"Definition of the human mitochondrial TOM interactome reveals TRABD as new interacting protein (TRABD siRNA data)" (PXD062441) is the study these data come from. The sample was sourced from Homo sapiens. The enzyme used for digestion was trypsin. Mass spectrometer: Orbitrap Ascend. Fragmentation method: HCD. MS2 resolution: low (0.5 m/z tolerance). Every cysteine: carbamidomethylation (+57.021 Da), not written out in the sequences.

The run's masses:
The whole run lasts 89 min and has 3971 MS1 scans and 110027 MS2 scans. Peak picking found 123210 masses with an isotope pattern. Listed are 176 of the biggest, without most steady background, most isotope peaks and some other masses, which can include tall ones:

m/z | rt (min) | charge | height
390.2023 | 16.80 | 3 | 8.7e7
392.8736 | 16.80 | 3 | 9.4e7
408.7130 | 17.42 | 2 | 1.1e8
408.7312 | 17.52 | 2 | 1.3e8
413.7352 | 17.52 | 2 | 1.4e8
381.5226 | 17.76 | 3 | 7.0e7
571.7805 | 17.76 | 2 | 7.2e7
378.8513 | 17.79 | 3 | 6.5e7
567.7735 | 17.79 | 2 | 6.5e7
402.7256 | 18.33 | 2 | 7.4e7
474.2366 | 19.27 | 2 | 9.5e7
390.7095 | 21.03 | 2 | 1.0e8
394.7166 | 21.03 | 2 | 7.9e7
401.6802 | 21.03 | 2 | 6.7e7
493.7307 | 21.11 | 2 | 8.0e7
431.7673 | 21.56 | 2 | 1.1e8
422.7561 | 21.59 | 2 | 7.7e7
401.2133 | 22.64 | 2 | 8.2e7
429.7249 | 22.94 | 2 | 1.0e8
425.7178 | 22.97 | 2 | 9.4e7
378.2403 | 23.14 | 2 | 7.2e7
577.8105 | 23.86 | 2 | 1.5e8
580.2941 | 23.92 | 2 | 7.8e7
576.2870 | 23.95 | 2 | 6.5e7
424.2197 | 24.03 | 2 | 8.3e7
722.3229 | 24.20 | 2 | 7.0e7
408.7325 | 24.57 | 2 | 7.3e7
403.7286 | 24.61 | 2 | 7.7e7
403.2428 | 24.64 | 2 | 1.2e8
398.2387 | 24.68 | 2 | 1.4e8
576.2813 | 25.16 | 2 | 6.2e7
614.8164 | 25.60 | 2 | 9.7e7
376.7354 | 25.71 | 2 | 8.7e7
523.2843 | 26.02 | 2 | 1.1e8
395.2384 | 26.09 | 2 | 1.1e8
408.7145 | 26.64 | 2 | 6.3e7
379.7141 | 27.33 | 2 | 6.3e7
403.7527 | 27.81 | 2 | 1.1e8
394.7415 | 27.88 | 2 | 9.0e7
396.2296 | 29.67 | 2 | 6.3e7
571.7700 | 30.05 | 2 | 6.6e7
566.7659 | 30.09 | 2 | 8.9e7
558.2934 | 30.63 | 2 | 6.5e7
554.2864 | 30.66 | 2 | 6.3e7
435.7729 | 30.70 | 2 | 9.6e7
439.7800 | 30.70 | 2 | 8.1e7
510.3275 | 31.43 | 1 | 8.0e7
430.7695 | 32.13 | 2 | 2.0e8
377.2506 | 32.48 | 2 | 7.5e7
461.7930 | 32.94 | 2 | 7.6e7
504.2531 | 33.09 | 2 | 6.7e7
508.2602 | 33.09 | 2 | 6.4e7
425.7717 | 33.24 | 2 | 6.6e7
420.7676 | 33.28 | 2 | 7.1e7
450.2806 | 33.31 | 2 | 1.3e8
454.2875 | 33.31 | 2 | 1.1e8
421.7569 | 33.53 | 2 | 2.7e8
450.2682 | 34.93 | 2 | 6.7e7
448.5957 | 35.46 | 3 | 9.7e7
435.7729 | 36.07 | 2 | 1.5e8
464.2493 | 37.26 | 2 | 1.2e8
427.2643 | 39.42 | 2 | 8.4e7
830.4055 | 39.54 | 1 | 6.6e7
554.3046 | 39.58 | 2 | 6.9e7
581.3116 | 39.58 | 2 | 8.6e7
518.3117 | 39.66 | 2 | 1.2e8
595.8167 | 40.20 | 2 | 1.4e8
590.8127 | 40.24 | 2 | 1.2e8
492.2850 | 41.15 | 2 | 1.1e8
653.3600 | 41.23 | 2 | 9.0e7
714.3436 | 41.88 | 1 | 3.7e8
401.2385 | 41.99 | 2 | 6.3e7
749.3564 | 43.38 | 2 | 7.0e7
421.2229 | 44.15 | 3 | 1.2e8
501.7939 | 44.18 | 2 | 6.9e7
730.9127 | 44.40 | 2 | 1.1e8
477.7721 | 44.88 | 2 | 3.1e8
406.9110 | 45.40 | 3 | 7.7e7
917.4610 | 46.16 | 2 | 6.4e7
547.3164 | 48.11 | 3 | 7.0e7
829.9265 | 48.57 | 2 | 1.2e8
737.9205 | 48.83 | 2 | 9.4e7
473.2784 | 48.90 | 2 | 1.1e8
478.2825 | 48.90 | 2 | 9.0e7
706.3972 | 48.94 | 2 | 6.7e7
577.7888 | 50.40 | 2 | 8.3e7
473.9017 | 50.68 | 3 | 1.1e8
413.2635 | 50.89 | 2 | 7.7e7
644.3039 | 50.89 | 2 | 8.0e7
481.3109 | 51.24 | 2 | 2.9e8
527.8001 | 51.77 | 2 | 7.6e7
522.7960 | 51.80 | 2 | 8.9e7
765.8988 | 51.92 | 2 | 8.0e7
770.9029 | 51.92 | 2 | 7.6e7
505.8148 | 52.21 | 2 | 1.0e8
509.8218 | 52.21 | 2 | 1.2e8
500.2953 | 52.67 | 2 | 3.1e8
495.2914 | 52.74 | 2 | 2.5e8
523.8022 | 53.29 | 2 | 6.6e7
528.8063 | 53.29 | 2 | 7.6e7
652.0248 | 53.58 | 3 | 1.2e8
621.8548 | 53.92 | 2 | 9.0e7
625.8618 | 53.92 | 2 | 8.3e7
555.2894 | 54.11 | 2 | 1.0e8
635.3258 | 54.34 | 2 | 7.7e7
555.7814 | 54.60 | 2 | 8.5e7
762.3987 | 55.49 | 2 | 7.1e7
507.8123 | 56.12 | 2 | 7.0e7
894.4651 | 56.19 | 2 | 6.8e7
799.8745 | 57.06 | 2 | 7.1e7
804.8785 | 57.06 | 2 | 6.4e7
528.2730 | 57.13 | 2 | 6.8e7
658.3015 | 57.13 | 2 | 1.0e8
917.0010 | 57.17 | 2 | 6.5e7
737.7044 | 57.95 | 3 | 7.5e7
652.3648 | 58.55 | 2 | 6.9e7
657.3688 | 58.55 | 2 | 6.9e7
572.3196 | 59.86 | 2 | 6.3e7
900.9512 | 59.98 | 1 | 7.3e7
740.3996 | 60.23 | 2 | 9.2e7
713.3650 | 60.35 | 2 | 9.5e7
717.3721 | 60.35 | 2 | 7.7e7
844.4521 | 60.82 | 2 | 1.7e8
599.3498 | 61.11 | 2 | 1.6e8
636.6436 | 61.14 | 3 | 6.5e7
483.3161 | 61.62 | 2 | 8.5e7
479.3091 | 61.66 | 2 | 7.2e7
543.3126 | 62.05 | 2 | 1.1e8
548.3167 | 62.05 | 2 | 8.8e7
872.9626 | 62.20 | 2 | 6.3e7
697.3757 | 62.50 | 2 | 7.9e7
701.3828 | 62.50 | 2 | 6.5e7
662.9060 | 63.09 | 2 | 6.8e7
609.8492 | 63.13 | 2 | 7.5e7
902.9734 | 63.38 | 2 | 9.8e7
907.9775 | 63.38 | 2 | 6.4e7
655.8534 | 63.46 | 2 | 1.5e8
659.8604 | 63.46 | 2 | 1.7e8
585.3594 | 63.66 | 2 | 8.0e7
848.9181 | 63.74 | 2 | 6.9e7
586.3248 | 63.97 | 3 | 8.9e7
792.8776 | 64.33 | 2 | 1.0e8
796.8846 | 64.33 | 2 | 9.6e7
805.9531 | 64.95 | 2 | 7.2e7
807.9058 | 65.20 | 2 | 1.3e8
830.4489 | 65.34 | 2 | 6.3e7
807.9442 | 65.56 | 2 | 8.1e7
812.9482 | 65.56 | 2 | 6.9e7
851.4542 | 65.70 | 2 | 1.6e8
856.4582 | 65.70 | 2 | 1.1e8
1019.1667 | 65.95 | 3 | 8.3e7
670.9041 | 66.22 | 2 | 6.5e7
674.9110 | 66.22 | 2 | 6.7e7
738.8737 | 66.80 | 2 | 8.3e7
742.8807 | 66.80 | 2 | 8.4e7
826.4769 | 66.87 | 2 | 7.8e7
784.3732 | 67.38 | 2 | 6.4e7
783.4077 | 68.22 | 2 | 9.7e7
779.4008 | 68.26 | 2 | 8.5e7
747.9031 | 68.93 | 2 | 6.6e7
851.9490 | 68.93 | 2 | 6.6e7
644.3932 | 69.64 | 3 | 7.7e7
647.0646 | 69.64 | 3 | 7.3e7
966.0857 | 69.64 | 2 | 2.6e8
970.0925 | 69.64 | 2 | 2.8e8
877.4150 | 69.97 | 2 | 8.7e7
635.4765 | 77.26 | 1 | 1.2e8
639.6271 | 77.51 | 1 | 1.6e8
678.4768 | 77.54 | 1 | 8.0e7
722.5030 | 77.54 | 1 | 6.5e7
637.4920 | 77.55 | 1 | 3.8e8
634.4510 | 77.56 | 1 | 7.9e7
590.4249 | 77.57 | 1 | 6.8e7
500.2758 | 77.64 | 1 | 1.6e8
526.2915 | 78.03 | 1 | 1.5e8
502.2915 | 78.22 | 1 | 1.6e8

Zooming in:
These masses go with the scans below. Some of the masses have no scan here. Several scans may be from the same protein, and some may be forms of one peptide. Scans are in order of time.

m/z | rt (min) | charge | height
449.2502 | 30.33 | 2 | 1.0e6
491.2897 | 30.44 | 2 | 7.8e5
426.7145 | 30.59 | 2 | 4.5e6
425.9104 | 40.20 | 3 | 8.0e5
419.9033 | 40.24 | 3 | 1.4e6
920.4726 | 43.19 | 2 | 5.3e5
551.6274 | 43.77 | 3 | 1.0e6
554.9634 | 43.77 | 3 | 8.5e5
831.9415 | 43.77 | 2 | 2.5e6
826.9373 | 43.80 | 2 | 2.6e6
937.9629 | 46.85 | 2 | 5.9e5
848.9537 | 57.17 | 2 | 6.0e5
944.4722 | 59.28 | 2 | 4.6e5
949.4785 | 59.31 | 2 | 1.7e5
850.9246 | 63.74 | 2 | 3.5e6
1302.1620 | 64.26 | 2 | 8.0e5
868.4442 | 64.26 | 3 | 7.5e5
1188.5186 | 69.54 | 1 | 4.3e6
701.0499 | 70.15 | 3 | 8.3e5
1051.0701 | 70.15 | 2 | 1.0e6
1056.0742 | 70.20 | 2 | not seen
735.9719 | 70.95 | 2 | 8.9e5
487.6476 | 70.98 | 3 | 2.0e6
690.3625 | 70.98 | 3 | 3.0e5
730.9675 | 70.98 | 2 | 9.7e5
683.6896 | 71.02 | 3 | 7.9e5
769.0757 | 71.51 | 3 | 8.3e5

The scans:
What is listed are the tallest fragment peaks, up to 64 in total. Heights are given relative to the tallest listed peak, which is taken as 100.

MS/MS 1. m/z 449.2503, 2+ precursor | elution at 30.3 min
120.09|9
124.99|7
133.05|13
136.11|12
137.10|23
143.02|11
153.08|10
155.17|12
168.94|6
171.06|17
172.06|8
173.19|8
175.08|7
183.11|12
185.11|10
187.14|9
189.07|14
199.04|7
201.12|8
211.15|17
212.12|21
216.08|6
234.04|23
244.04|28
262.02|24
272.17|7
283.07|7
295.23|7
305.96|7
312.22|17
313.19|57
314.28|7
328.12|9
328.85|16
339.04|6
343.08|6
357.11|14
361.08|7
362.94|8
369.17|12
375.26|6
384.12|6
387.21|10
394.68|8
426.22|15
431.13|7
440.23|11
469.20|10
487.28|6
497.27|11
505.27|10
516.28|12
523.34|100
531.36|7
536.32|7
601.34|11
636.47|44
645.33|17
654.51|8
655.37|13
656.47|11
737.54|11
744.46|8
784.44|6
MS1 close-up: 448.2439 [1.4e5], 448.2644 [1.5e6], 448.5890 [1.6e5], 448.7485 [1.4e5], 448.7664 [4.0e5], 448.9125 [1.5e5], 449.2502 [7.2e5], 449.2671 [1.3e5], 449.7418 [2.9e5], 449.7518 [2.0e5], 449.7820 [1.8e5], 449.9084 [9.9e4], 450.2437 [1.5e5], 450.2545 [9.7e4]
Match: CTLPLTGK[Label:13C(6)15N(2)]
Confidence: high, 99%
Protein: Succinyl-CoA:3-ketoacid coenzyme A transferase 1, mitochondrial (OXCT1, P55809)
Fragment matches: 133.05 is a1, 137.10 is y1-H2O, 155.17 is y1, 212.12 is y2, 234.04 is a2, 244.04 is b2-H2O, 262.02 is b2, 295.23 is y3-H2O, 313.19 is y3, 357.11 is b3-H2O, 375.26 is b3, 426.22 is y4, 440.23 is parent-H2O²⁺, 505.27 is y5-H2O, 523.34 is y5, 636.47 is y6, 737.54 is y7

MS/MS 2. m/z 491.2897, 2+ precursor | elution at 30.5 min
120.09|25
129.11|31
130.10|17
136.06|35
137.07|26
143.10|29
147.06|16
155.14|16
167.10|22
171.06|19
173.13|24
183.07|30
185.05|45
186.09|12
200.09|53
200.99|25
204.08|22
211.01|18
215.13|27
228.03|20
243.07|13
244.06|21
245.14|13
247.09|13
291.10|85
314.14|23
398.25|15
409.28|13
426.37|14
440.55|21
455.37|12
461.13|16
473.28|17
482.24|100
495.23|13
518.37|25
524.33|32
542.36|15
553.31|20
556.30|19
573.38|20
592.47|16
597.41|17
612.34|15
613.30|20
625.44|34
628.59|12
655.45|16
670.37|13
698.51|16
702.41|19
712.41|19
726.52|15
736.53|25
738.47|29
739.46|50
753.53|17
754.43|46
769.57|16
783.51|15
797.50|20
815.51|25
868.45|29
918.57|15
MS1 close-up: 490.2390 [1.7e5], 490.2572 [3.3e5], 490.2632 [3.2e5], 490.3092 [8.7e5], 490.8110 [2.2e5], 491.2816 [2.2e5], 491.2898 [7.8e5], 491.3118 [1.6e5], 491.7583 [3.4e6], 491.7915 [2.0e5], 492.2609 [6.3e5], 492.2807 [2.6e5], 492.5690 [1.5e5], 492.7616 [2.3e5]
Match: R[Label:13C(6)15N(4)]LEFVAAR[Label:13C(6)15N(4)]
Confidence: high, 99%
Protein: Poliovirus receptor (PVR, P15151)
Fragment matches: 120.09 is imm(F), 167.10 is y1-H2O, 185.05 is y1, 409.28 is b3, 426.37 is y4, 482.24 is parent-H2O²⁺, 556.30 is b4, 573.38 is y5, 655.45 is b5, 702.41 is y6, 726.52 is b6, 797.50 is b7, 815.51 is y7

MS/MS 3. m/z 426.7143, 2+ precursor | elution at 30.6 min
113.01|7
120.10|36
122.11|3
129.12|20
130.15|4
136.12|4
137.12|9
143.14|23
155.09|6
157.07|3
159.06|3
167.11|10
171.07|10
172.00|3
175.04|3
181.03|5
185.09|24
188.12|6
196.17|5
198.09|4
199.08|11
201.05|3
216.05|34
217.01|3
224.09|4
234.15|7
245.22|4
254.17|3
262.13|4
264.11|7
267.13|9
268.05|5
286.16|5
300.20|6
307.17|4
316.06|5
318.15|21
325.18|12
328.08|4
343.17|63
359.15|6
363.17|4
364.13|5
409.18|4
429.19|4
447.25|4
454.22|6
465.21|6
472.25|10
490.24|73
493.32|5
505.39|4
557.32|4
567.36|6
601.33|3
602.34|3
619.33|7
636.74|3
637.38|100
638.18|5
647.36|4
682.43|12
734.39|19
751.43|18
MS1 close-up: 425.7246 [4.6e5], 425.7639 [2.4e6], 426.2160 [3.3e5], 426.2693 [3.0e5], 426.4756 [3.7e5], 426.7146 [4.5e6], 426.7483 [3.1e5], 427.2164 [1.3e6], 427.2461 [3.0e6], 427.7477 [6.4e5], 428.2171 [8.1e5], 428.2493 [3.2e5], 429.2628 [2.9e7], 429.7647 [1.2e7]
Match: TNFFGTR[Label:13C(6)15N(4)]
Confidence: high, 99%
Protein: Carbonyl reductase [NADPH] 1 (CBR1, P16152)
Fragment matches: 120.10 is imm(F), 167.11 is y1-H2O, 185.09 is y1, 188.12 is a2, 198.09 is b2-H2O, 199.08 is b2-NH3, 216.05 is b2, 286.16 is y2, 325.18 is y3-H2O, 343.17 is y3, 363.17 is b3, 472.25 is y4-H2O, 490.24 is y4, 567.36 is b5, 619.33 is y5-H2O, 637.38 is y5, 734.39 is y6-NH3, 751.43 is y6

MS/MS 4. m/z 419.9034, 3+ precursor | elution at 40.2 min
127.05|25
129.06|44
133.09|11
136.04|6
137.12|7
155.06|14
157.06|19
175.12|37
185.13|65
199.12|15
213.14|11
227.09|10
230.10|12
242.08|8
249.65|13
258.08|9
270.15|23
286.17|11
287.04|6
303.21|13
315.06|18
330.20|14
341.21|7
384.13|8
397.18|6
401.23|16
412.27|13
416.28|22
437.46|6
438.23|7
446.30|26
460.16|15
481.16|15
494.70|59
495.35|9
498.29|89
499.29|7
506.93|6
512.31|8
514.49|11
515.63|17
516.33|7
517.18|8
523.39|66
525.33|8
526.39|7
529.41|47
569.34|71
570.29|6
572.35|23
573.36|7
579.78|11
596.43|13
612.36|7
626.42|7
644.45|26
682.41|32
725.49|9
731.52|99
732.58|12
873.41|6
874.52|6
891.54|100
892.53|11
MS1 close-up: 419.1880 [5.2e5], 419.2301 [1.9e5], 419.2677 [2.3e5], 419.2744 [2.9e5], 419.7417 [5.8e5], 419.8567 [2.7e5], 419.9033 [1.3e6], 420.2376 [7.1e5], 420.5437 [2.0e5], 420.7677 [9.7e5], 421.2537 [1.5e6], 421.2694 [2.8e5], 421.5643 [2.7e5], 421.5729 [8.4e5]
Match: VLGPCSDILKR
Confidence: high, 99%
Protein: cAMP-dependent protein kinase type I-alpha regulatory subunit (PRKAR1A, P10644)
Fragment matches: 175.12 is y1, 185.13 is a2, 213.14 is b2, 270.15 is b3, 286.17 is y2-NH3, 303.21 is y2, 330.20 is y8³⁺, 416.28 is y3, 437.46 is y7-H2O²⁺, 446.30 is y7²⁺, 494.70 is y8²⁺, 512.31 is y4-NH3, 514.49 is y9-H2O²⁺, 523.39 is y9²⁺, 529.41 is y4, 579.78 is y10²⁺, 626.42 is y5-H2O, 644.45 is y5, 731.52 is y6, 732.58 is y6 iso1, 891.54 is y7, 892.53 is y7 iso1

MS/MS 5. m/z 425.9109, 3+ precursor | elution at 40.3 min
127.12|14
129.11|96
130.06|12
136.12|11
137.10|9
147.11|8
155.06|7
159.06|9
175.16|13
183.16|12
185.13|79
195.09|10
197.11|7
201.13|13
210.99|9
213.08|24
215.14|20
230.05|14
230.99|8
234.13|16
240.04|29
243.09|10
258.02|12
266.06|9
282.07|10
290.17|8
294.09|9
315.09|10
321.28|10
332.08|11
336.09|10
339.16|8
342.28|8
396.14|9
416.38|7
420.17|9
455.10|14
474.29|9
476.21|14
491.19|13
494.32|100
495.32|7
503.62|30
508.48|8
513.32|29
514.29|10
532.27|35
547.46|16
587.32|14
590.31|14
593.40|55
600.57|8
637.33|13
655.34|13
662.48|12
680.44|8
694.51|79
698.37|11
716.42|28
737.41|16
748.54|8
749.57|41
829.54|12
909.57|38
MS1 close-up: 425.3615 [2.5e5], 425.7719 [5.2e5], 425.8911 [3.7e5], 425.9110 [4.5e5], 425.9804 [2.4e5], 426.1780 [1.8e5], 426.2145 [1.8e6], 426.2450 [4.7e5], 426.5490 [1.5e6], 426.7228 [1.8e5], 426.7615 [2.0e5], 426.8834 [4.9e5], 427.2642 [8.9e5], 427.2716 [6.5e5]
Relative to scan 4, this peptide measures about 18.02 Da heavier. Moved by the same mass: scan 4's y2 to 321.28, y4 to 547.46, y5 to 662.48, y6 to 749.57, y7 to 909.57.
Match: VLGPCSDILK[Label:13C(6)15N(2)]R[Label:13C(6)15N(4)]
Confidence: high, 99%
Protein: cAMP-dependent protein kinase type I-alpha regulatory subunit (PRKAR1A, P10644)
Fragment matches: 185.13 is y1, 321.28 is y2, 332.08 is y5²⁺, 416.38 is y3-H2O, 420.17 is parent-H2O³⁺, 503.62 is y8²⁺, 532.27 is y9²⁺, 547.46 is y4, 662.48 is y5, 749.57 is y6, 909.57 is y7

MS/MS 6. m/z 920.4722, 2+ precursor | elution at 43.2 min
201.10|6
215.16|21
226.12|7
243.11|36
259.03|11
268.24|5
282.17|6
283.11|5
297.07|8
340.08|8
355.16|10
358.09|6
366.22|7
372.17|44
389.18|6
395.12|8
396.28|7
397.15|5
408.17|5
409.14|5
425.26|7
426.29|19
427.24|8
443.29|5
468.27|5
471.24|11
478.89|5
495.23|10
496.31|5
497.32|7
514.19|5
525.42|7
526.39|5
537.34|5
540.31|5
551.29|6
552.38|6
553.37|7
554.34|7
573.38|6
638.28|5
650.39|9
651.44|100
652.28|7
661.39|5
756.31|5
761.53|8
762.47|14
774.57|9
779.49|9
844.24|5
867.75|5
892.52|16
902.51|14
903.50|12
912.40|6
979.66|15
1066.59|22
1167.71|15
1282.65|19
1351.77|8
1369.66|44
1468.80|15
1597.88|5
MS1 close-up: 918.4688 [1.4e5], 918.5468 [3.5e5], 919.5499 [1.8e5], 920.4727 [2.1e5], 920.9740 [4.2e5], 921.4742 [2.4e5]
Match: IEEVSDTSSLQPQASLK[Label:13C(6)15N(2)]
Confidence: high, 99%
Protein: RNA polymerase II-associated protein 3 (RPAP3, Q9H6T3)
Fragment matches: 215.16 is a2, 226.12 is b2-NH3, 243.11 is b2, 268.24 is y2, 355.16 is y3, 372.17 is b3, 408.17 is y4-H2O, 426.29 is y4, 443.29 is a4, 471.24 is b4, 537.34 is y5-NH3, 540.31 is b5-H2O, 554.34 is y5, 651.44 is y6, 652.28 is y6 iso1, 756.31 is b7-H2O, 761.53 is y7-H2O, 762.47 is y7-NH3, 779.49 is y7, 892.52 is y8, 979.66 is y9, 1066.59 is y10, 1167.71 is y11, 1282.65 is y12, 1351.77 is y13-H2O, 1369.66 is y13, 1468.80 is y14, 1597.88 is y15

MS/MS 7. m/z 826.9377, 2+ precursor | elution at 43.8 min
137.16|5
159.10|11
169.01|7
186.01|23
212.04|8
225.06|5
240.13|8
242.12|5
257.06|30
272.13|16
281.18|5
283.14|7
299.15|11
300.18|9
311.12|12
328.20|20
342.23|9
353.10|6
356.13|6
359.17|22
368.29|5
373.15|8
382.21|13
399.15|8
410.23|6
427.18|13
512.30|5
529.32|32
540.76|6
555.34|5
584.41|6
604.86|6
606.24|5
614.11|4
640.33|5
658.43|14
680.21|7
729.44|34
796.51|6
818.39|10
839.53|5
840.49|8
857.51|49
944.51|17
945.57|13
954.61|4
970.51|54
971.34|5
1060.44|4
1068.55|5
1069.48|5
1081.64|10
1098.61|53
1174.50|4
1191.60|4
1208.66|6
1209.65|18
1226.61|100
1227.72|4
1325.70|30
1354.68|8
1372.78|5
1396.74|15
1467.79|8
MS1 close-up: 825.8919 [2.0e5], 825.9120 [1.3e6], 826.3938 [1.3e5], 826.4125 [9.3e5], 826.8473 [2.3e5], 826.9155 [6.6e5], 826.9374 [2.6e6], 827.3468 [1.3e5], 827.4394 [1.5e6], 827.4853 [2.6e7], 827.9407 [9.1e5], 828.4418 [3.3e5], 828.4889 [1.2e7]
Match: GQAAVQQLQAEGLSPR
Confidence: high, 99%
Protein: Carbonyl reductase [NADPH] 1 (CBR1, P16152) (or a close relative)
Fragment matches: 169.01 is b2-NH3, 186.01 is b2, 240.13 is b3-NH3, 257.06 is b3, 272.13 is y2, 311.12 is b4-NH3, 328.20 is b4, 342.23 is y3-NH3, 359.17 is y3, 399.15 is a5, 410.23 is b5-NH3, 427.18 is b5, 512.30 is y5-NH3, 529.32 is y5, 540.76 is y10-H2O²⁺, 555.34 is b6, 604.86 is y11-H2O²⁺, 640.33 is y6-H2O, 658.43 is y6, 729.44 is y7, 796.51 is b8, 839.53 is y8-H2O, 840.49 is y8-NH3, 857.51 is y8, 970.51 is y9, 971.34 is y9 iso1, 1081.64 is y10-NH3, 1098.61 is y10, 1208.66 is y11-H2O, 1209.65 is y11-NH3, 1226.61 is y11, 1227.72 is y11 iso1, 1325.70 is y12, 1396.74 is y13, 1467.79 is y14

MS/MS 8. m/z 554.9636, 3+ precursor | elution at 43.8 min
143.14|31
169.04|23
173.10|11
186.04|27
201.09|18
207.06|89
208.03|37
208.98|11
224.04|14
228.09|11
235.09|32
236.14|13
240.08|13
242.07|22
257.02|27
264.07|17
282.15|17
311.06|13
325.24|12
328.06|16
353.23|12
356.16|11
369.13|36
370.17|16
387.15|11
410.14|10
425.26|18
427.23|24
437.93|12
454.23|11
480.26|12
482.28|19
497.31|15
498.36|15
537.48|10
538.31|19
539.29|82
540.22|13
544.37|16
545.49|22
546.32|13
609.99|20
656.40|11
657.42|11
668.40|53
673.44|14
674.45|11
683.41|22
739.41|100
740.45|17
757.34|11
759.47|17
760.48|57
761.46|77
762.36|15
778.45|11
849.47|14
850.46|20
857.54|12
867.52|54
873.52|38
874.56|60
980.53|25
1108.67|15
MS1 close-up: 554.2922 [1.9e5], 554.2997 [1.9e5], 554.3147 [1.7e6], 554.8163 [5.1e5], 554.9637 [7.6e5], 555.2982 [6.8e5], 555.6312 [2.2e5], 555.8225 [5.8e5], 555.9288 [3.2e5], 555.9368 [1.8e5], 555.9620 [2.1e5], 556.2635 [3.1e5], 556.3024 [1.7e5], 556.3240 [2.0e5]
Compared with scan 7, the neutral mass is about 10.01 Da heavier. Recurring here: scan 7's b2, b3, b4 and b5. Moved by the same mass: scan 7's y2 to 282.15, y3 to 369.13, y5 to 539.29, y6 to 668.40, y7 to 739.41.
Match: GQAAVQQLQAEGLSPR[Label:13C(6)15N(4)]
Confidence: high, 99%
Protein: Carbonyl reductase [NADPH] 1 (CBR1, P16152) (or a close relative)
Fragment matches: 169.04 is b2-NH3, 186.04 is b2, 240.08 is b3-NH3, 257.02 is b3, 282.15 is y2, 328.06 is b4, 369.13 is y3, 427.23 is b5, 482.28 is y4, 539.29 is y5, 540.22 is y5 iso1, 609.99 is y11-H2O²⁺, 668.40 is y6, 683.41 is b7, 739.41 is y7, 740.45 is y7 iso1, 778.45 is b8-H2O, 849.47 is y8-H2O, 850.46 is y8-NH3, 867.52 is y8, 980.53 is y9, 1108.67 is y10

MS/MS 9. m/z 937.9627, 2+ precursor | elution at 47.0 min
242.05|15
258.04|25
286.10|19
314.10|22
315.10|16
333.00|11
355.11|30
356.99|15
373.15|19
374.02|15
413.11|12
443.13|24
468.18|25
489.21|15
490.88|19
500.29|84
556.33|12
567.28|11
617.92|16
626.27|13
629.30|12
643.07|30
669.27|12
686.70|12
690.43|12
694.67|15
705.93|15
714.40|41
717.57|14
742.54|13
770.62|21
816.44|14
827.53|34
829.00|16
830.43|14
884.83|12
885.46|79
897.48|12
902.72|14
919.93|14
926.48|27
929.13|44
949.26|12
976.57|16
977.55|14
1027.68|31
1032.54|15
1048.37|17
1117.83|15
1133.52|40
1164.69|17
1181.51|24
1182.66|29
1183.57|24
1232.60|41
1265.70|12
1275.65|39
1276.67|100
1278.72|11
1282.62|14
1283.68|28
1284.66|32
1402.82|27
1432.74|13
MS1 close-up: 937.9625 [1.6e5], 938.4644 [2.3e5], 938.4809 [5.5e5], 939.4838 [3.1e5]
Match: GQESAGIVTSDGSSVPTFK[Label:13C(6)15N(2)]
Confidence: high, 99%
Protein: Amidophosphoribosyltransferase (PPAT, Q06203)
Fragment matches: 500.29 is y4, 567.28 is y11²⁺, 626.27 is b7-NH3, 643.07 is b7, 669.27 is y6-NH3, 714.40 is a8, 742.54 is b8, 830.43 is y8, 929.13 is parent-H2O²⁺, 1032.54 is y10, 1133.52 is y11, 1232.60 is y12, 1276.67 is b14, 1402.82 is y14

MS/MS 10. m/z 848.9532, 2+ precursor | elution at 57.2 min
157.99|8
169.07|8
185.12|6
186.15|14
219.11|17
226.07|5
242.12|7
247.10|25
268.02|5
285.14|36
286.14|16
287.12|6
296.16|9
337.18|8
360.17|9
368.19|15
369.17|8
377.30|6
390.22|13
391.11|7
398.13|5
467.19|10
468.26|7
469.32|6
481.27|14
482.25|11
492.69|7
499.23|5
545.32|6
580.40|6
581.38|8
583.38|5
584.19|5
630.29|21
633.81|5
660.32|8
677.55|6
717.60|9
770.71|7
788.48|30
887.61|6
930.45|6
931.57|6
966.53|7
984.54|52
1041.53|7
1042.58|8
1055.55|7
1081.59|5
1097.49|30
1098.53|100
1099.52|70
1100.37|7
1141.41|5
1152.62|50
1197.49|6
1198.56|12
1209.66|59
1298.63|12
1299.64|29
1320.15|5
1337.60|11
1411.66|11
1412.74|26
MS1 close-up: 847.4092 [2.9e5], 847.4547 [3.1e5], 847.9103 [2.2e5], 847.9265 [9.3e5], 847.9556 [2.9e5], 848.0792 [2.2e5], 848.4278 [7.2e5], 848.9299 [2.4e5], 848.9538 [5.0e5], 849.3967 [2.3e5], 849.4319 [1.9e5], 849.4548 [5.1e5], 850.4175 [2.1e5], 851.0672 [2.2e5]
Match: VFLQGPAPVGTPSFNR[Label:13C(6)15N(4)]
Confidence: high, 99%
Protein: Ankyrin repeat and KH domain-containing protein 1 (ANKHD1, Q8IWZ3)
Fragment matches: 185.12 is y1, 219.11 is a2, 247.10 is b2, 360.17 is b3, 492.69 is y9²⁺, 545.32 is b5, 630.29 is y5, 660.32 is y13-H2O²⁺, 788.48 is y7, 984.54 is y9, 1055.55 is y10, 1152.62 is y11, 1209.66 is y12, 1337.60 is y13

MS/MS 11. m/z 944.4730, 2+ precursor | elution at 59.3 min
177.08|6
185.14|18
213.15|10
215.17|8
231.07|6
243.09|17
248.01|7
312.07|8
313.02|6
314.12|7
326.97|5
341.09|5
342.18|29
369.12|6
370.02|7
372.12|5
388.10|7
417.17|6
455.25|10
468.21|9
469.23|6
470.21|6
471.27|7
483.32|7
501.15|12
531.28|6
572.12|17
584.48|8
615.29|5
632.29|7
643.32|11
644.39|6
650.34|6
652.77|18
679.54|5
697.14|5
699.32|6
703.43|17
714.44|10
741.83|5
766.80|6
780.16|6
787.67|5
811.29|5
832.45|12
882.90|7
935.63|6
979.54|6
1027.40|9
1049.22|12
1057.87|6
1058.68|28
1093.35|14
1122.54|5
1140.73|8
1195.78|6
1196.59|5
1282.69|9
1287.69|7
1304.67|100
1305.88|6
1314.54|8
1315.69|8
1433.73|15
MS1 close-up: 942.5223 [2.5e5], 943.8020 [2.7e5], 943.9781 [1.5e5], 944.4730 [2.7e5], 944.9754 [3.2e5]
Match: VLELEPNNFEATNELR
Confidence: high, 99%
Protein: RNA polymerase II-associated protein 3 (RPAP3, Q9H6T3)
Fragment matches: 185.14 is a2, 213.15 is b2, 314.12 is a3, 342.18 is b3, 417.17 is y3, 455.25 is b4, 531.28 is y4, 584.48 is b5, 615.29 is y5-NH3, 632.29 is y5, 652.77 is y11²⁺, 703.43 is y6, 832.45 is y7, 935.63 is parent-H2O²⁺, 979.54 is y8, 1093.35 is y9, 1287.69 is y11-NH3, 1304.67 is y11, 1433.73 is y12

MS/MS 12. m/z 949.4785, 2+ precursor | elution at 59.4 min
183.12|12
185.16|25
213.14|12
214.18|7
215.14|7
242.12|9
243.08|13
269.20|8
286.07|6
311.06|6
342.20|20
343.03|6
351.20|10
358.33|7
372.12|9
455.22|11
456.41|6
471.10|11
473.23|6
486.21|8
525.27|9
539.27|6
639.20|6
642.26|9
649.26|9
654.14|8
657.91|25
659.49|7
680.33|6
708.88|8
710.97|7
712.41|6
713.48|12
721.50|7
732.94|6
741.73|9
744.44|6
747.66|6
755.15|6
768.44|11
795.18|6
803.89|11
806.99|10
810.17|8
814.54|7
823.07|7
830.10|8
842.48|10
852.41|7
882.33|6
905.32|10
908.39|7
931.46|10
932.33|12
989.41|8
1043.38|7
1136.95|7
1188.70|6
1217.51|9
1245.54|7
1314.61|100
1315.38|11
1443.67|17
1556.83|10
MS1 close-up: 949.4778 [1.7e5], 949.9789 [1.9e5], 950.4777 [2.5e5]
Against scan 11, this peptide measures about 10.01 Da heavier. Shared peaks include that scan's b2, b3 and b4. Moved by the same mass, divided by the ion's charge: scan 11's y5 to 642.26, y7 to 842.48, y8 to 989.41, y11 to 1314.61, y11²⁺ to 657.91.
Match: VLELEPNNFEATNELR[Label:13C(6)15N(4)]
Confidence: high, 99%
Protein: RNA polymerase II-associated protein 3 (RPAP3, Q9H6T3)
Fragment matches: 185.16 is y1 or a2, 213.14 is b2, 342.20 is b3, 455.22 is b4, 486.21 is y8-H2O²⁺, 642.26 is y5, 657.91 is y11²⁺, 713.48 is y6 or y12-H2O²⁺, 842.48 is y7, 989.41 is y8, 1217.51 is y10, 1314.61 is y11, 1443.67 is y12, 1556.83 is y13

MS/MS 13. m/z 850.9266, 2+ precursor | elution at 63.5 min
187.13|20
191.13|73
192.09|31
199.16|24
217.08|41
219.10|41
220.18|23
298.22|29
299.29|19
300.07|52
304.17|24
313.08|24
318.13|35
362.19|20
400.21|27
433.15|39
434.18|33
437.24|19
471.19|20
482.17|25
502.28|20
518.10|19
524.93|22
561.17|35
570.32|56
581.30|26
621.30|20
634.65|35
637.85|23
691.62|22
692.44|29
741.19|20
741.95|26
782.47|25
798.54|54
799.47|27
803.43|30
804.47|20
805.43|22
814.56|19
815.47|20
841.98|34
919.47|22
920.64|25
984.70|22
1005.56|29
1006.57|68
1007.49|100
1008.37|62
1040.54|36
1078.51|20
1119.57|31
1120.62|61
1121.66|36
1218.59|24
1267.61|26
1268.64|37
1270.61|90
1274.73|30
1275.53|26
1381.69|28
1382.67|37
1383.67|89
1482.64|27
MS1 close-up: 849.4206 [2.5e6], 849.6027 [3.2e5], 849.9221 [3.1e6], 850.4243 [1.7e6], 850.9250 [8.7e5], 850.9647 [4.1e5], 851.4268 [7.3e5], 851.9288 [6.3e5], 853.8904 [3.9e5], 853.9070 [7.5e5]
Match: SETITEEELVGLMNK[Label:13C(6)15N(2)]
Confidence: high, 99%
Protein: Carbonyl reductase [NADPH] 1 (CBR1, P16152)
Fragment matches: 199.16 is b2-H2O, 217.08 is b2, 300.07 is b3-H2O, 318.13 is b3, 400.21 is y3, 570.32 is y5, 692.44 is y12²⁺, 782.47 is y7, 841.98 is parent-H2O²⁺, 919.47 is b8, 1040.54 is y9, 1270.61 is y11, 1383.67 is y12

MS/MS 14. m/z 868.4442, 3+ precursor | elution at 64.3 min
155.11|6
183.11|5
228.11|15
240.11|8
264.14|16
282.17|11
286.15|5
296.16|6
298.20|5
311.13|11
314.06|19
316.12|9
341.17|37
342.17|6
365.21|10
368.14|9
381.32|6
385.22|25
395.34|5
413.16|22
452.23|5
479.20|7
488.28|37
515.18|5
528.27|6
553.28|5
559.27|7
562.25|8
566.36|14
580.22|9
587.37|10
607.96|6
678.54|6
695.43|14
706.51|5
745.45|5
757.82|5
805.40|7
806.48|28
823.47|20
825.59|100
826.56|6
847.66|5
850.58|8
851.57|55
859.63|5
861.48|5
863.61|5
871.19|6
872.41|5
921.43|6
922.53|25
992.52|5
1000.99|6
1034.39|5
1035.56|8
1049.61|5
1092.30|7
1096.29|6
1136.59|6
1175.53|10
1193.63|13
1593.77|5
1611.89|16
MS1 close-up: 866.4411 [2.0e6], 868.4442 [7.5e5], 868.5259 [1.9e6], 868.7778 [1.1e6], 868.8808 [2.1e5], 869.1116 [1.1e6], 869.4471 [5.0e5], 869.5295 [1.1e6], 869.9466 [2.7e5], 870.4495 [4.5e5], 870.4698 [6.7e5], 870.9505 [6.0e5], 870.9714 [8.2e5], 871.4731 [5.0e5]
Match: AGGAGVPAFYTPTGYGTLVQEGGSPIK[Label:13C(6)15N(2)]
Confidence: high, 99%
Protein: Succinyl-CoA:3-ketoacid coenzyme A transferase 1, mitochondrial (OXCT1, P55809)
Fragment matches: 155.11 is y1, 183.11 is y3²⁺, 286.15 is a5, 296.16 is b5-H2O, 314.06 is b5, 365.21 is y3, 385.22 is a6, 413.16 is b6, 452.23 is y4, 553.28 is a8, 566.36 is y6, 695.43 is y7, 757.82 is y15²⁺, 805.40 is y8-H2O, 806.48 is y16²⁺, 823.47 is y8, 922.53 is y9, 992.52 is b11, 1035.56 is y10, 1096.29 is y21²⁺, 1136.59 is y11, 1193.63 is y12, 1611.89 is y16

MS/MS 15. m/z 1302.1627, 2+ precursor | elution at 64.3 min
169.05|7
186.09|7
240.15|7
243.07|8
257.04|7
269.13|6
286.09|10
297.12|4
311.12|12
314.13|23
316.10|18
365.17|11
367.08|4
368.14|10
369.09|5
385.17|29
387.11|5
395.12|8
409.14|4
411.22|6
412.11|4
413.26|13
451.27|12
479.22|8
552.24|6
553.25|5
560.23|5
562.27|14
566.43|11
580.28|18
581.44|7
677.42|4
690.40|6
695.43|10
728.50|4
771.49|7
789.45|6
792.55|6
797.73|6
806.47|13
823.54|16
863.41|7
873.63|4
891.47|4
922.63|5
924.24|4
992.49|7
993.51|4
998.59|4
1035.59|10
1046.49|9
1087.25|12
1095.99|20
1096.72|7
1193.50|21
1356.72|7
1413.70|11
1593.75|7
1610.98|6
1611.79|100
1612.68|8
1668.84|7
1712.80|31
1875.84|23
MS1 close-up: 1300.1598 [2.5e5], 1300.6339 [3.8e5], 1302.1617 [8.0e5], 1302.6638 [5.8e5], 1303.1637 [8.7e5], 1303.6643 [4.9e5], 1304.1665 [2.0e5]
Same neutral mass as scan 14, at another charge and at about the same time. Shared peaks include that scan's y6, y7, y8, y9, y10, y12, y16 and y21²⁺.
Match: AGGAGVPAFYTPTGYGTLVQEGGSPIK[Label:13C(6)15N(2)]
Confidence: high, 99%
Protein: Succinyl-CoA:3-ketoacid coenzyme A transferase 1, mitochondrial (OXCT1, P55809)
Fragment matches: 169.05 is b3-NH3, 186.09 is b3, 257.04 is b4, 286.09 is a5, 297.12 is b5-NH3, 314.13 is b5, 365.17 is y3, 385.17 is a6, 395.12 is b6-H2O, 413.26 is b6, 566.43 is y6, 677.42 is y7-H2O, 695.43 is y7, 728.50 is b9, 806.47 is y16²⁺ or y8-NH3, 823.54 is y8, 863.41 is a10, 891.47 is b10, 922.63 is y9, 992.49 is b11, 993.51 is b11 iso1, 1035.59 is y10, 1087.25 is y21-H2O²⁺, 1095.99 is y21²⁺, 1193.50 is y12, 1356.72 is y13, 1413.70 is y14, 1593.75 is y16-H2O, 1611.79 is y16, 1612.68 is y16 iso1, 1712.80 is y17, 1875.84 is y18

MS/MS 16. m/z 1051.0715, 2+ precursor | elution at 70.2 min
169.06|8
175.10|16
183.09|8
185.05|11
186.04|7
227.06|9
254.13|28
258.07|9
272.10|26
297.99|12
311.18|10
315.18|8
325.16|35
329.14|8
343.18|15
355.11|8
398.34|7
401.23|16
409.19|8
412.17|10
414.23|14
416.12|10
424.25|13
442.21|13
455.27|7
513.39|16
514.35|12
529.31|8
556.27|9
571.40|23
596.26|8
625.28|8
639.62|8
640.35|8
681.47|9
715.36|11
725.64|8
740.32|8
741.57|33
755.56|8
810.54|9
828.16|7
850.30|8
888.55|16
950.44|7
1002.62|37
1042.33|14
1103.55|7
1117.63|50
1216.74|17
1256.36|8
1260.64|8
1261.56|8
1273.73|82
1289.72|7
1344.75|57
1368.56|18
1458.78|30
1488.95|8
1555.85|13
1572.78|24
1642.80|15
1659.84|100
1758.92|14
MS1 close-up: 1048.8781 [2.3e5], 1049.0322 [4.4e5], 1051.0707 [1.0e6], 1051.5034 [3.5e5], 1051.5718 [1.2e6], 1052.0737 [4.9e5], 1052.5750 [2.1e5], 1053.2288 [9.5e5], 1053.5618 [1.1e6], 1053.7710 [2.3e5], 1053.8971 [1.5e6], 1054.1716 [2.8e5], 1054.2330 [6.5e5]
Match: GLTAVSNNAGVDNFGLGLLLR
Confidence: high, 99%
Protein: Succinyl-CoA:3-ketoacid coenzyme A transferase 1, mitochondrial (OXCT1, P55809)
Fragment matches: 175.10 is y1, 254.13 is b3-H2O, 272.10 is b3, 315.18 is a4, 325.16 is b4-H2O, 343.18 is b4, 401.23 is y3, 414.23 is a5, 424.25 is b5-H2O, 442.21 is b5, 514.35 is y4, 529.31 is b6, 571.40 is y5, 625.28 is b7-H2O, 740.32 is b8-NH3, 741.57 is y7, 810.54 is b9-H2O, 888.55 is y8, 1002.62 is y9, 1042.33 is parent-H2O²⁺, 1117.63 is y10, 1216.74 is y11, 1273.73 is y12, 1344.75 is y13, 1458.78 is y14, 1555.85 is y15-NH3, 1572.78 is y15, 1642.80 is y16-NH3, 1659.84 is y16, 1758.92 is y17

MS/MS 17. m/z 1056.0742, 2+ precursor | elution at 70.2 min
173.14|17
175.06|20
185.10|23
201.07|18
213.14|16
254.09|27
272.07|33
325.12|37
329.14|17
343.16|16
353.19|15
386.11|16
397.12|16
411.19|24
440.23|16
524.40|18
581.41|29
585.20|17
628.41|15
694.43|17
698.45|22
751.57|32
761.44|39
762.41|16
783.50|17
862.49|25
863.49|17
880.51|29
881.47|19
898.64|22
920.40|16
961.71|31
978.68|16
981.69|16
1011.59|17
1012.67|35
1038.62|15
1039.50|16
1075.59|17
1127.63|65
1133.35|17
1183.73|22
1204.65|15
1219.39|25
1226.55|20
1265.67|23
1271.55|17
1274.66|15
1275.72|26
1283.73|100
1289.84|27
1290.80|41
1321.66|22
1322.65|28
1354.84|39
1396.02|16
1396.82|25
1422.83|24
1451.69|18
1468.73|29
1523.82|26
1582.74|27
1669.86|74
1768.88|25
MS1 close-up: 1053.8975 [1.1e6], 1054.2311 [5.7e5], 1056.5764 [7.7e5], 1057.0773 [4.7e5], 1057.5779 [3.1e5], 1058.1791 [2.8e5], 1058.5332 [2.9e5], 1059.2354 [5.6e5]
Against scan 16, the neutral mass is about 10.01 Da heavier. Recurring here: scan 16's b3 and b4. Moved by the same mass: scan 16's y1 to 185.10, y3 to 411.19, y4 to 524.40, y5 to 581.41, y7 to 751.57.
Match: GLTAVSNNAGVDNFGLGLLLR[Label:13C(6)15N(4)]
Confidence: high, 99%
Protein: Succinyl-CoA:3-ketoacid coenzyme A transferase 1, mitochondrial (OXCT1, P55809)
Fragment matches: 185.10 is y1, 254.09 is b3-H2O, 272.07 is b3, 325.12 is b4-H2O, 343.16 is b4, 411.19 is y3, 524.40 is y4, 581.41 is y5, 694.43 is y6, 751.57 is y7, 880.51 is y8-H2O, 881.47 is y8-H2O iso1, 898.64 is y8, 920.40 is y18²⁺, 1012.67 is y9, 1127.63 is y10, 1226.55 is y11, 1265.67 is y12-H2O, 1283.73 is y12, 1354.84 is y13, 1451.69 is y14-NH3, 1468.73 is y14, 1582.74 is y15, 1669.86 is y16, 1768.88 is y17

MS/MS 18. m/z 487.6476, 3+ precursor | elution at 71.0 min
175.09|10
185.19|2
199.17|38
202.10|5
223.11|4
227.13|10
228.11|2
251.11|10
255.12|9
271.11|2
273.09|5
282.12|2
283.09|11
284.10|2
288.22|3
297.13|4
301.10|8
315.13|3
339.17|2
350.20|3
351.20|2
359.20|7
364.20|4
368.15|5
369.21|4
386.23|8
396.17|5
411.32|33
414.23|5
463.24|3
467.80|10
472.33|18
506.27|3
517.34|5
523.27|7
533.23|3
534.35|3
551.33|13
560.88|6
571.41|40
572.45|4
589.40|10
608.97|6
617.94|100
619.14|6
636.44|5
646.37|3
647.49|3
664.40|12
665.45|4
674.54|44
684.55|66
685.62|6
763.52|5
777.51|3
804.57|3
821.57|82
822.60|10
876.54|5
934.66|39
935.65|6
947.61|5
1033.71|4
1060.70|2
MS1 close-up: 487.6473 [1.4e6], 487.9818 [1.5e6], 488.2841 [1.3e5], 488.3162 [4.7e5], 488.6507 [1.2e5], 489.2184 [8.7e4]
Match: ILGGSVLHLVLALR
Confidence: high, 99%
Protein: Ubiquitin-like protein NEDD8 (NEDD8, Q15843)
Fragment matches: 175.09 is y1, 199.17 is a2, 227.13 is b2, 288.22 is y2, 359.20 is y3, 411.32 is y7²⁺, 467.80 is y8²⁺, 472.33 is y4, 517.34 is y9²⁺, 560.88 is y10²⁺, 571.41 is y5, 572.45 is y5 iso1, 589.40 is y11²⁺, 617.94 is y12²⁺, 674.54 is y13²⁺, 684.55 is y6, 685.62 is y6 iso1, 777.51 is b8, 821.57 is y7, 822.60 is y7 iso1, 934.66 is y8, 935.65 is y8 iso1, 1033.71 is y9

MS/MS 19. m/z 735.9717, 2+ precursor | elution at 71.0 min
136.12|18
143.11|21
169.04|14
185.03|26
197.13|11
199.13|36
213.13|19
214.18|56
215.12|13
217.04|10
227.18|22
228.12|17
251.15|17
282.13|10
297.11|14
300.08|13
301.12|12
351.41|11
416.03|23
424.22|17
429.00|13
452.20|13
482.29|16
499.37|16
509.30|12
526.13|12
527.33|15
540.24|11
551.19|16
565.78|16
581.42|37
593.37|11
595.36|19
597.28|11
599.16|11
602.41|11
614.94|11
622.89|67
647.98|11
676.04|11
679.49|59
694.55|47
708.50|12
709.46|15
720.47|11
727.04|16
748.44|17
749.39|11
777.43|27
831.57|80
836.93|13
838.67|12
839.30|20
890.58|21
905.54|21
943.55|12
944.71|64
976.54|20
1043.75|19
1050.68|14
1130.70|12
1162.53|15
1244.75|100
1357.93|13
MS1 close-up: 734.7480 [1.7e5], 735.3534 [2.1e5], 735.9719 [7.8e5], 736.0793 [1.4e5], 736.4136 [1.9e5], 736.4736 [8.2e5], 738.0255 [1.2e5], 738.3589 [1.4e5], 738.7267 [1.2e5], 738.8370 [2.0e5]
Compared with scan 18, this peptide measures about 10.01 Da heavier. Recurring here: scan 18's b2 and b8. Shifted by that mass: scan 18's y1 to 185.03, y4 to 482.29, y5 to 581.42, y6 to 694.55, y7 to 831.57.
Match: ILGGSVLHLVLALR[Label:13C(6)15N(4)]
Confidence: high, 99%
Protein: Ubiquitin-like protein NEDD8 (NEDD8, Q15843)
Fragment matches: 185.03 is y1, 199.13 is a2, 227.18 is b2, 482.29 is y4, 499.37 is a6, 509.30 is b6-H2O, 527.33 is b6, 581.42 is y5, 622.89 is y12²⁺, 679.49 is y13²⁺, 694.55 is y6, 727.04 is parent-H2O²⁺, 777.43 is b8, 831.57 is y7, 890.58 is b9, 944.71 is y8, 1043.75 is y9, 1130.70 is y10, 1244.75 is y12, 1357.93 is y13

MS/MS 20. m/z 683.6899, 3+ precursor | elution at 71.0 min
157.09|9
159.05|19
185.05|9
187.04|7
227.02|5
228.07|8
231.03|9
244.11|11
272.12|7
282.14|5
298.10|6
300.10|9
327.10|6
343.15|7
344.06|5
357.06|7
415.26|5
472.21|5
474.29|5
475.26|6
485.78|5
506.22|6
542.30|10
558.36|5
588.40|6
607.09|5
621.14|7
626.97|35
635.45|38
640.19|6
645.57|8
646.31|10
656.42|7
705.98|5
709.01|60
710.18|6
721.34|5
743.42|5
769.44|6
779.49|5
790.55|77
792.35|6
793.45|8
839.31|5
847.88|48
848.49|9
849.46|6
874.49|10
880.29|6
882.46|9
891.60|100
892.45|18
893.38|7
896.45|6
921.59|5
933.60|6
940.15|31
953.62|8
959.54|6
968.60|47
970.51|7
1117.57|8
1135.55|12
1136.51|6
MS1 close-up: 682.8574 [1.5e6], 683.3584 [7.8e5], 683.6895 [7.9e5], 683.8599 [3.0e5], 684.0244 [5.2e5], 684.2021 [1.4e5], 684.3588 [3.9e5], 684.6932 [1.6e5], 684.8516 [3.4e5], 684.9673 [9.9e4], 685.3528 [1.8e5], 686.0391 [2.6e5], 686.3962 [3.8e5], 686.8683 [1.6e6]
Match: LGPSDYFGEIALLMNRPR
Confidence: high, 99%
Protein: cAMP-dependent protein kinase type I-alpha regulatory subunit (PRKAR1A, P10644)
Fragment matches: 157.09 is y1-H2O, 272.12 is y2, 542.30 is y4, 607.09 is y10²⁺, 635.45 is y11²⁺, 646.31 is y17³⁺, 656.42 is y5-NH3, 709.01 is y12²⁺, 769.44 is y6-NH3, 790.55 is y13²⁺, 847.88 is y14²⁺, 882.46 is y7-NH3 or y15-H2O²⁺, 891.60 is y15²⁺, 940.15 is y16²⁺, 953.62 is y8-NH3, 968.60 is y17²⁺, 970.51 is y8

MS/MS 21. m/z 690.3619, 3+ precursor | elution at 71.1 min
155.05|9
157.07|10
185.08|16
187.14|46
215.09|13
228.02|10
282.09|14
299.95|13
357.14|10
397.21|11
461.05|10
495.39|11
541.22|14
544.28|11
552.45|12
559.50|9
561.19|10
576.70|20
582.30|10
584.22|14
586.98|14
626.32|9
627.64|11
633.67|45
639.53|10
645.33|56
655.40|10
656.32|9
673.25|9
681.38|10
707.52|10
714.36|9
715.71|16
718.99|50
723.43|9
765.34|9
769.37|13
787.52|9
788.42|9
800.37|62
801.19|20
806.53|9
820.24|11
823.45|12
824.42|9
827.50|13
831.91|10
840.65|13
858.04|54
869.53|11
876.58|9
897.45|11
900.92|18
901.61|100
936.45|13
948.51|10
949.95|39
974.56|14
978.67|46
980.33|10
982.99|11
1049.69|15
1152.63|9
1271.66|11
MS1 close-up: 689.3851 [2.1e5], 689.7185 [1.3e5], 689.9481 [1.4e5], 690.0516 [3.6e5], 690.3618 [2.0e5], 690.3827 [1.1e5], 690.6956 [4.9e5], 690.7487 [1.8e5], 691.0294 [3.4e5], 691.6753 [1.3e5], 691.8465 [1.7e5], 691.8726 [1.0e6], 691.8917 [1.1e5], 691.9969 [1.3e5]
Compared with scan 20, the neutral mass is about 20.02 Da heavier. Shifted by that mass, divided by the ion's charge: that scan's y11²⁺ to 645.33, y12²⁺ to 718.99, y13²⁺ to 800.37, y14²⁺ to 858.04, y15²⁺ to 901.61.
Match: LGPSDYFGEIALLMNR[Label:13C(6)15N(4)]PR[Label:13C(6)15N(4)]
Confidence: high, 99%
Protein: cAMP-dependent protein kinase type I-alpha regulatory subunit (PRKAR1A, P10644)
Fragment matches: 185.08 is y1, 282.09 is y2, 544.28 is y4-H2O, 552.45 is y9²⁺, 633.67 is y16³⁺, 645.33 is y11²⁺, 718.99 is y12²⁺, 800.37 is y13²⁺, 806.53 is y6, 858.04 is y14²⁺, 901.61 is y15²⁺, 949.95 is y16²⁺, 978.67 is y17²⁺

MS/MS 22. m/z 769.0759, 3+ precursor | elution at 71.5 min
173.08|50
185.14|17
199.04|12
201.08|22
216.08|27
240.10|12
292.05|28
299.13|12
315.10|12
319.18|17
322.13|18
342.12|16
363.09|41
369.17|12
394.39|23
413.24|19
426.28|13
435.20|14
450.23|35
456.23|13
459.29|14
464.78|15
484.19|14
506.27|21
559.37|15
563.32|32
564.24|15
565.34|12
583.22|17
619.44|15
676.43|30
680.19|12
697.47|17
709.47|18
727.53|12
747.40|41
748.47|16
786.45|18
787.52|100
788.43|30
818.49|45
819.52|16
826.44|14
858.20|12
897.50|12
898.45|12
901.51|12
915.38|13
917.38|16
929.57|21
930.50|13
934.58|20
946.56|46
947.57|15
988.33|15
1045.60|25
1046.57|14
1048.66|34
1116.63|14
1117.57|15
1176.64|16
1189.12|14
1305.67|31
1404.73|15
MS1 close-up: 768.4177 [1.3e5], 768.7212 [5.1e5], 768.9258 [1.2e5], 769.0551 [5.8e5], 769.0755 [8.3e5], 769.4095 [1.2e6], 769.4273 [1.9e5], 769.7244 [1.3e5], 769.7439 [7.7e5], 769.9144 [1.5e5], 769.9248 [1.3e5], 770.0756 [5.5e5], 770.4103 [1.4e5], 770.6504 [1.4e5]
Match: CMALAQLLVEQNFPAIAIHR[Label:13C(6)15N(4)]
Confidence: high, 99%
Protein: ATP-dependent RNA helicase DDX39A (DDX39A, O00148)
Fragment matches: 185.14 is y1, 292.05 is b2, 322.13 is y2, 363.09 is b3, 394.39 is y7²⁺, 435.20 is y3, 506.27 is y4, 619.44 is y5, 787.52 is y7, 901.51 is b8, 915.38 is y16²⁺, 934.58 is y8, 1048.66 is y9, 1176.64 is y10, 1305.67 is y11, 1404.73 is y12

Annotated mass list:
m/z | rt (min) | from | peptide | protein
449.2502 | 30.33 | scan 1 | CTLPLTGK[Label:13C(6)15N(2)] | OXCT1
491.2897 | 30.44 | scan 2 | R[Label:13C(6)15N(4)]LEFVAAR[Label:13C(6)15N(4)] | PVR
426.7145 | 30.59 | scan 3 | TNFFGTR[Label:13C(6)15N(4)] | CBR1
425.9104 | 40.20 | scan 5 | VLGPCSDILK[Label:13C(6)15N(2)]R[Label:13C(6)15N(4)] | PRKAR1A
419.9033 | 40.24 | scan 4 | VLGPCSDILKR | PRKAR1A
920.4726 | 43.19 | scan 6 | IEEVSDTSSLQPQASLK[Label:13C(6)15N(2)] | RPAP3
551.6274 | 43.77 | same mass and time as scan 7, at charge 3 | GQAAVQQLQAEGLSPR | CBR1 (or a close relative)
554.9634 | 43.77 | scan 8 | GQAAVQQLQAEGLSPR[Label:13C(6)15N(4)] | CBR1 (or a close relative)
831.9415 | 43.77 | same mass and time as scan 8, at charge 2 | GQAAVQQLQAEGLSPR[Label:13C(6)15N(4)] | CBR1 (or a close relative)
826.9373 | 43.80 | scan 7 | GQAAVQQLQAEGLSPR | CBR1 (or a close relative)
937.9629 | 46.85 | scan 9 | GQESAGIVTSDGSSVPTFK[Label:13C(6)15N(2)] | PPAT
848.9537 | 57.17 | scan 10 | VFLQGPAPVGTPSFNR[Label:13C(6)15N(4)] | ANKHD1
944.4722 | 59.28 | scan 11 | VLELEPNNFEATNELR | RPAP3
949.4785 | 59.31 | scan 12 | VLELEPNNFEATNELR[Label:13C(6)15N(4)] | RPAP3
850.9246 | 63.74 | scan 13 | SETITEEELVGLMNK[Label:13C(6)15N(2)] | CBR1
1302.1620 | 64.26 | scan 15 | AGGAGVPAFYTPTGYGTLVQEGGSPIK[Label:13C(6)15N(2)] | OXCT1
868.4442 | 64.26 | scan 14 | AGGAGVPAFYTPTGYGTLVQEGGSPIK[Label:13C(6)15N(2)] | OXCT1
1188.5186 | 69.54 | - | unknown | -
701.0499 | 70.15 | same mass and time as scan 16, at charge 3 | GLTAVSNNAGVDNFGLGLLLR | OXCT1
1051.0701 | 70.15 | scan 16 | GLTAVSNNAGVDNFGLGLLLR | OXCT1
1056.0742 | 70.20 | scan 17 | GLTAVSNNAGVDNFGLGLLLR[Label:13C(6)15N(4)] | OXCT1
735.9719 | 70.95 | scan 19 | ILGGSVLHLVLALR[Label:13C(6)15N(4)] | NEDD8
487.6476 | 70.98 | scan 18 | ILGGSVLHLVLALR | NEDD8
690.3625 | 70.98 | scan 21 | LGPSDYFGEIALLMNR[Label:13C(6)15N(4)]PR[Label:13C(6)15N(4)] | PRKAR1A
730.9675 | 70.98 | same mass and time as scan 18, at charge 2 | ILGGSVLHLVLALR | NEDD8
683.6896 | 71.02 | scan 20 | LGPSDYFGEIALLMNRPR | PRKAR1A
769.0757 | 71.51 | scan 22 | CMALAQLLVEQNFPAIAIHR[Label:13C(6)15N(4)] | DDX39A

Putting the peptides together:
- Scans 1, 14, 15, 16 and 17: 3 peptides of Succinyl-CoA:3-ketoacid coenzyme A transferase 1, mitochondrial (OXCT1, P55809). These scans cover residues 84-104, 147-173 and 456-463 of its 520 residues.
- Scans 3, 7, 8 and 13: 3 peptides of Carbonyl reductase [NADPH] 1 (CBR1, P16152). These scans cover residues 43-58, 113-119 and 160-174 of its 277 residues. 1 of the peptides could also come from a close relative.
- Scans 4, 5, 20 and 21: 2 peptides of cAMP-dependent protein kinase type I-alpha regulatory subunit (PRKAR1A, P10644). These scans cover residues 318-335 and 358-368 of its 381 residues.
- Scans 6, 11 and 12: 2 peptides of RNA polymerase II-associated protein 3 (RPAP3, Q9H6T3). These scans cover residues 227-242 and 499-515 of its 665 residues.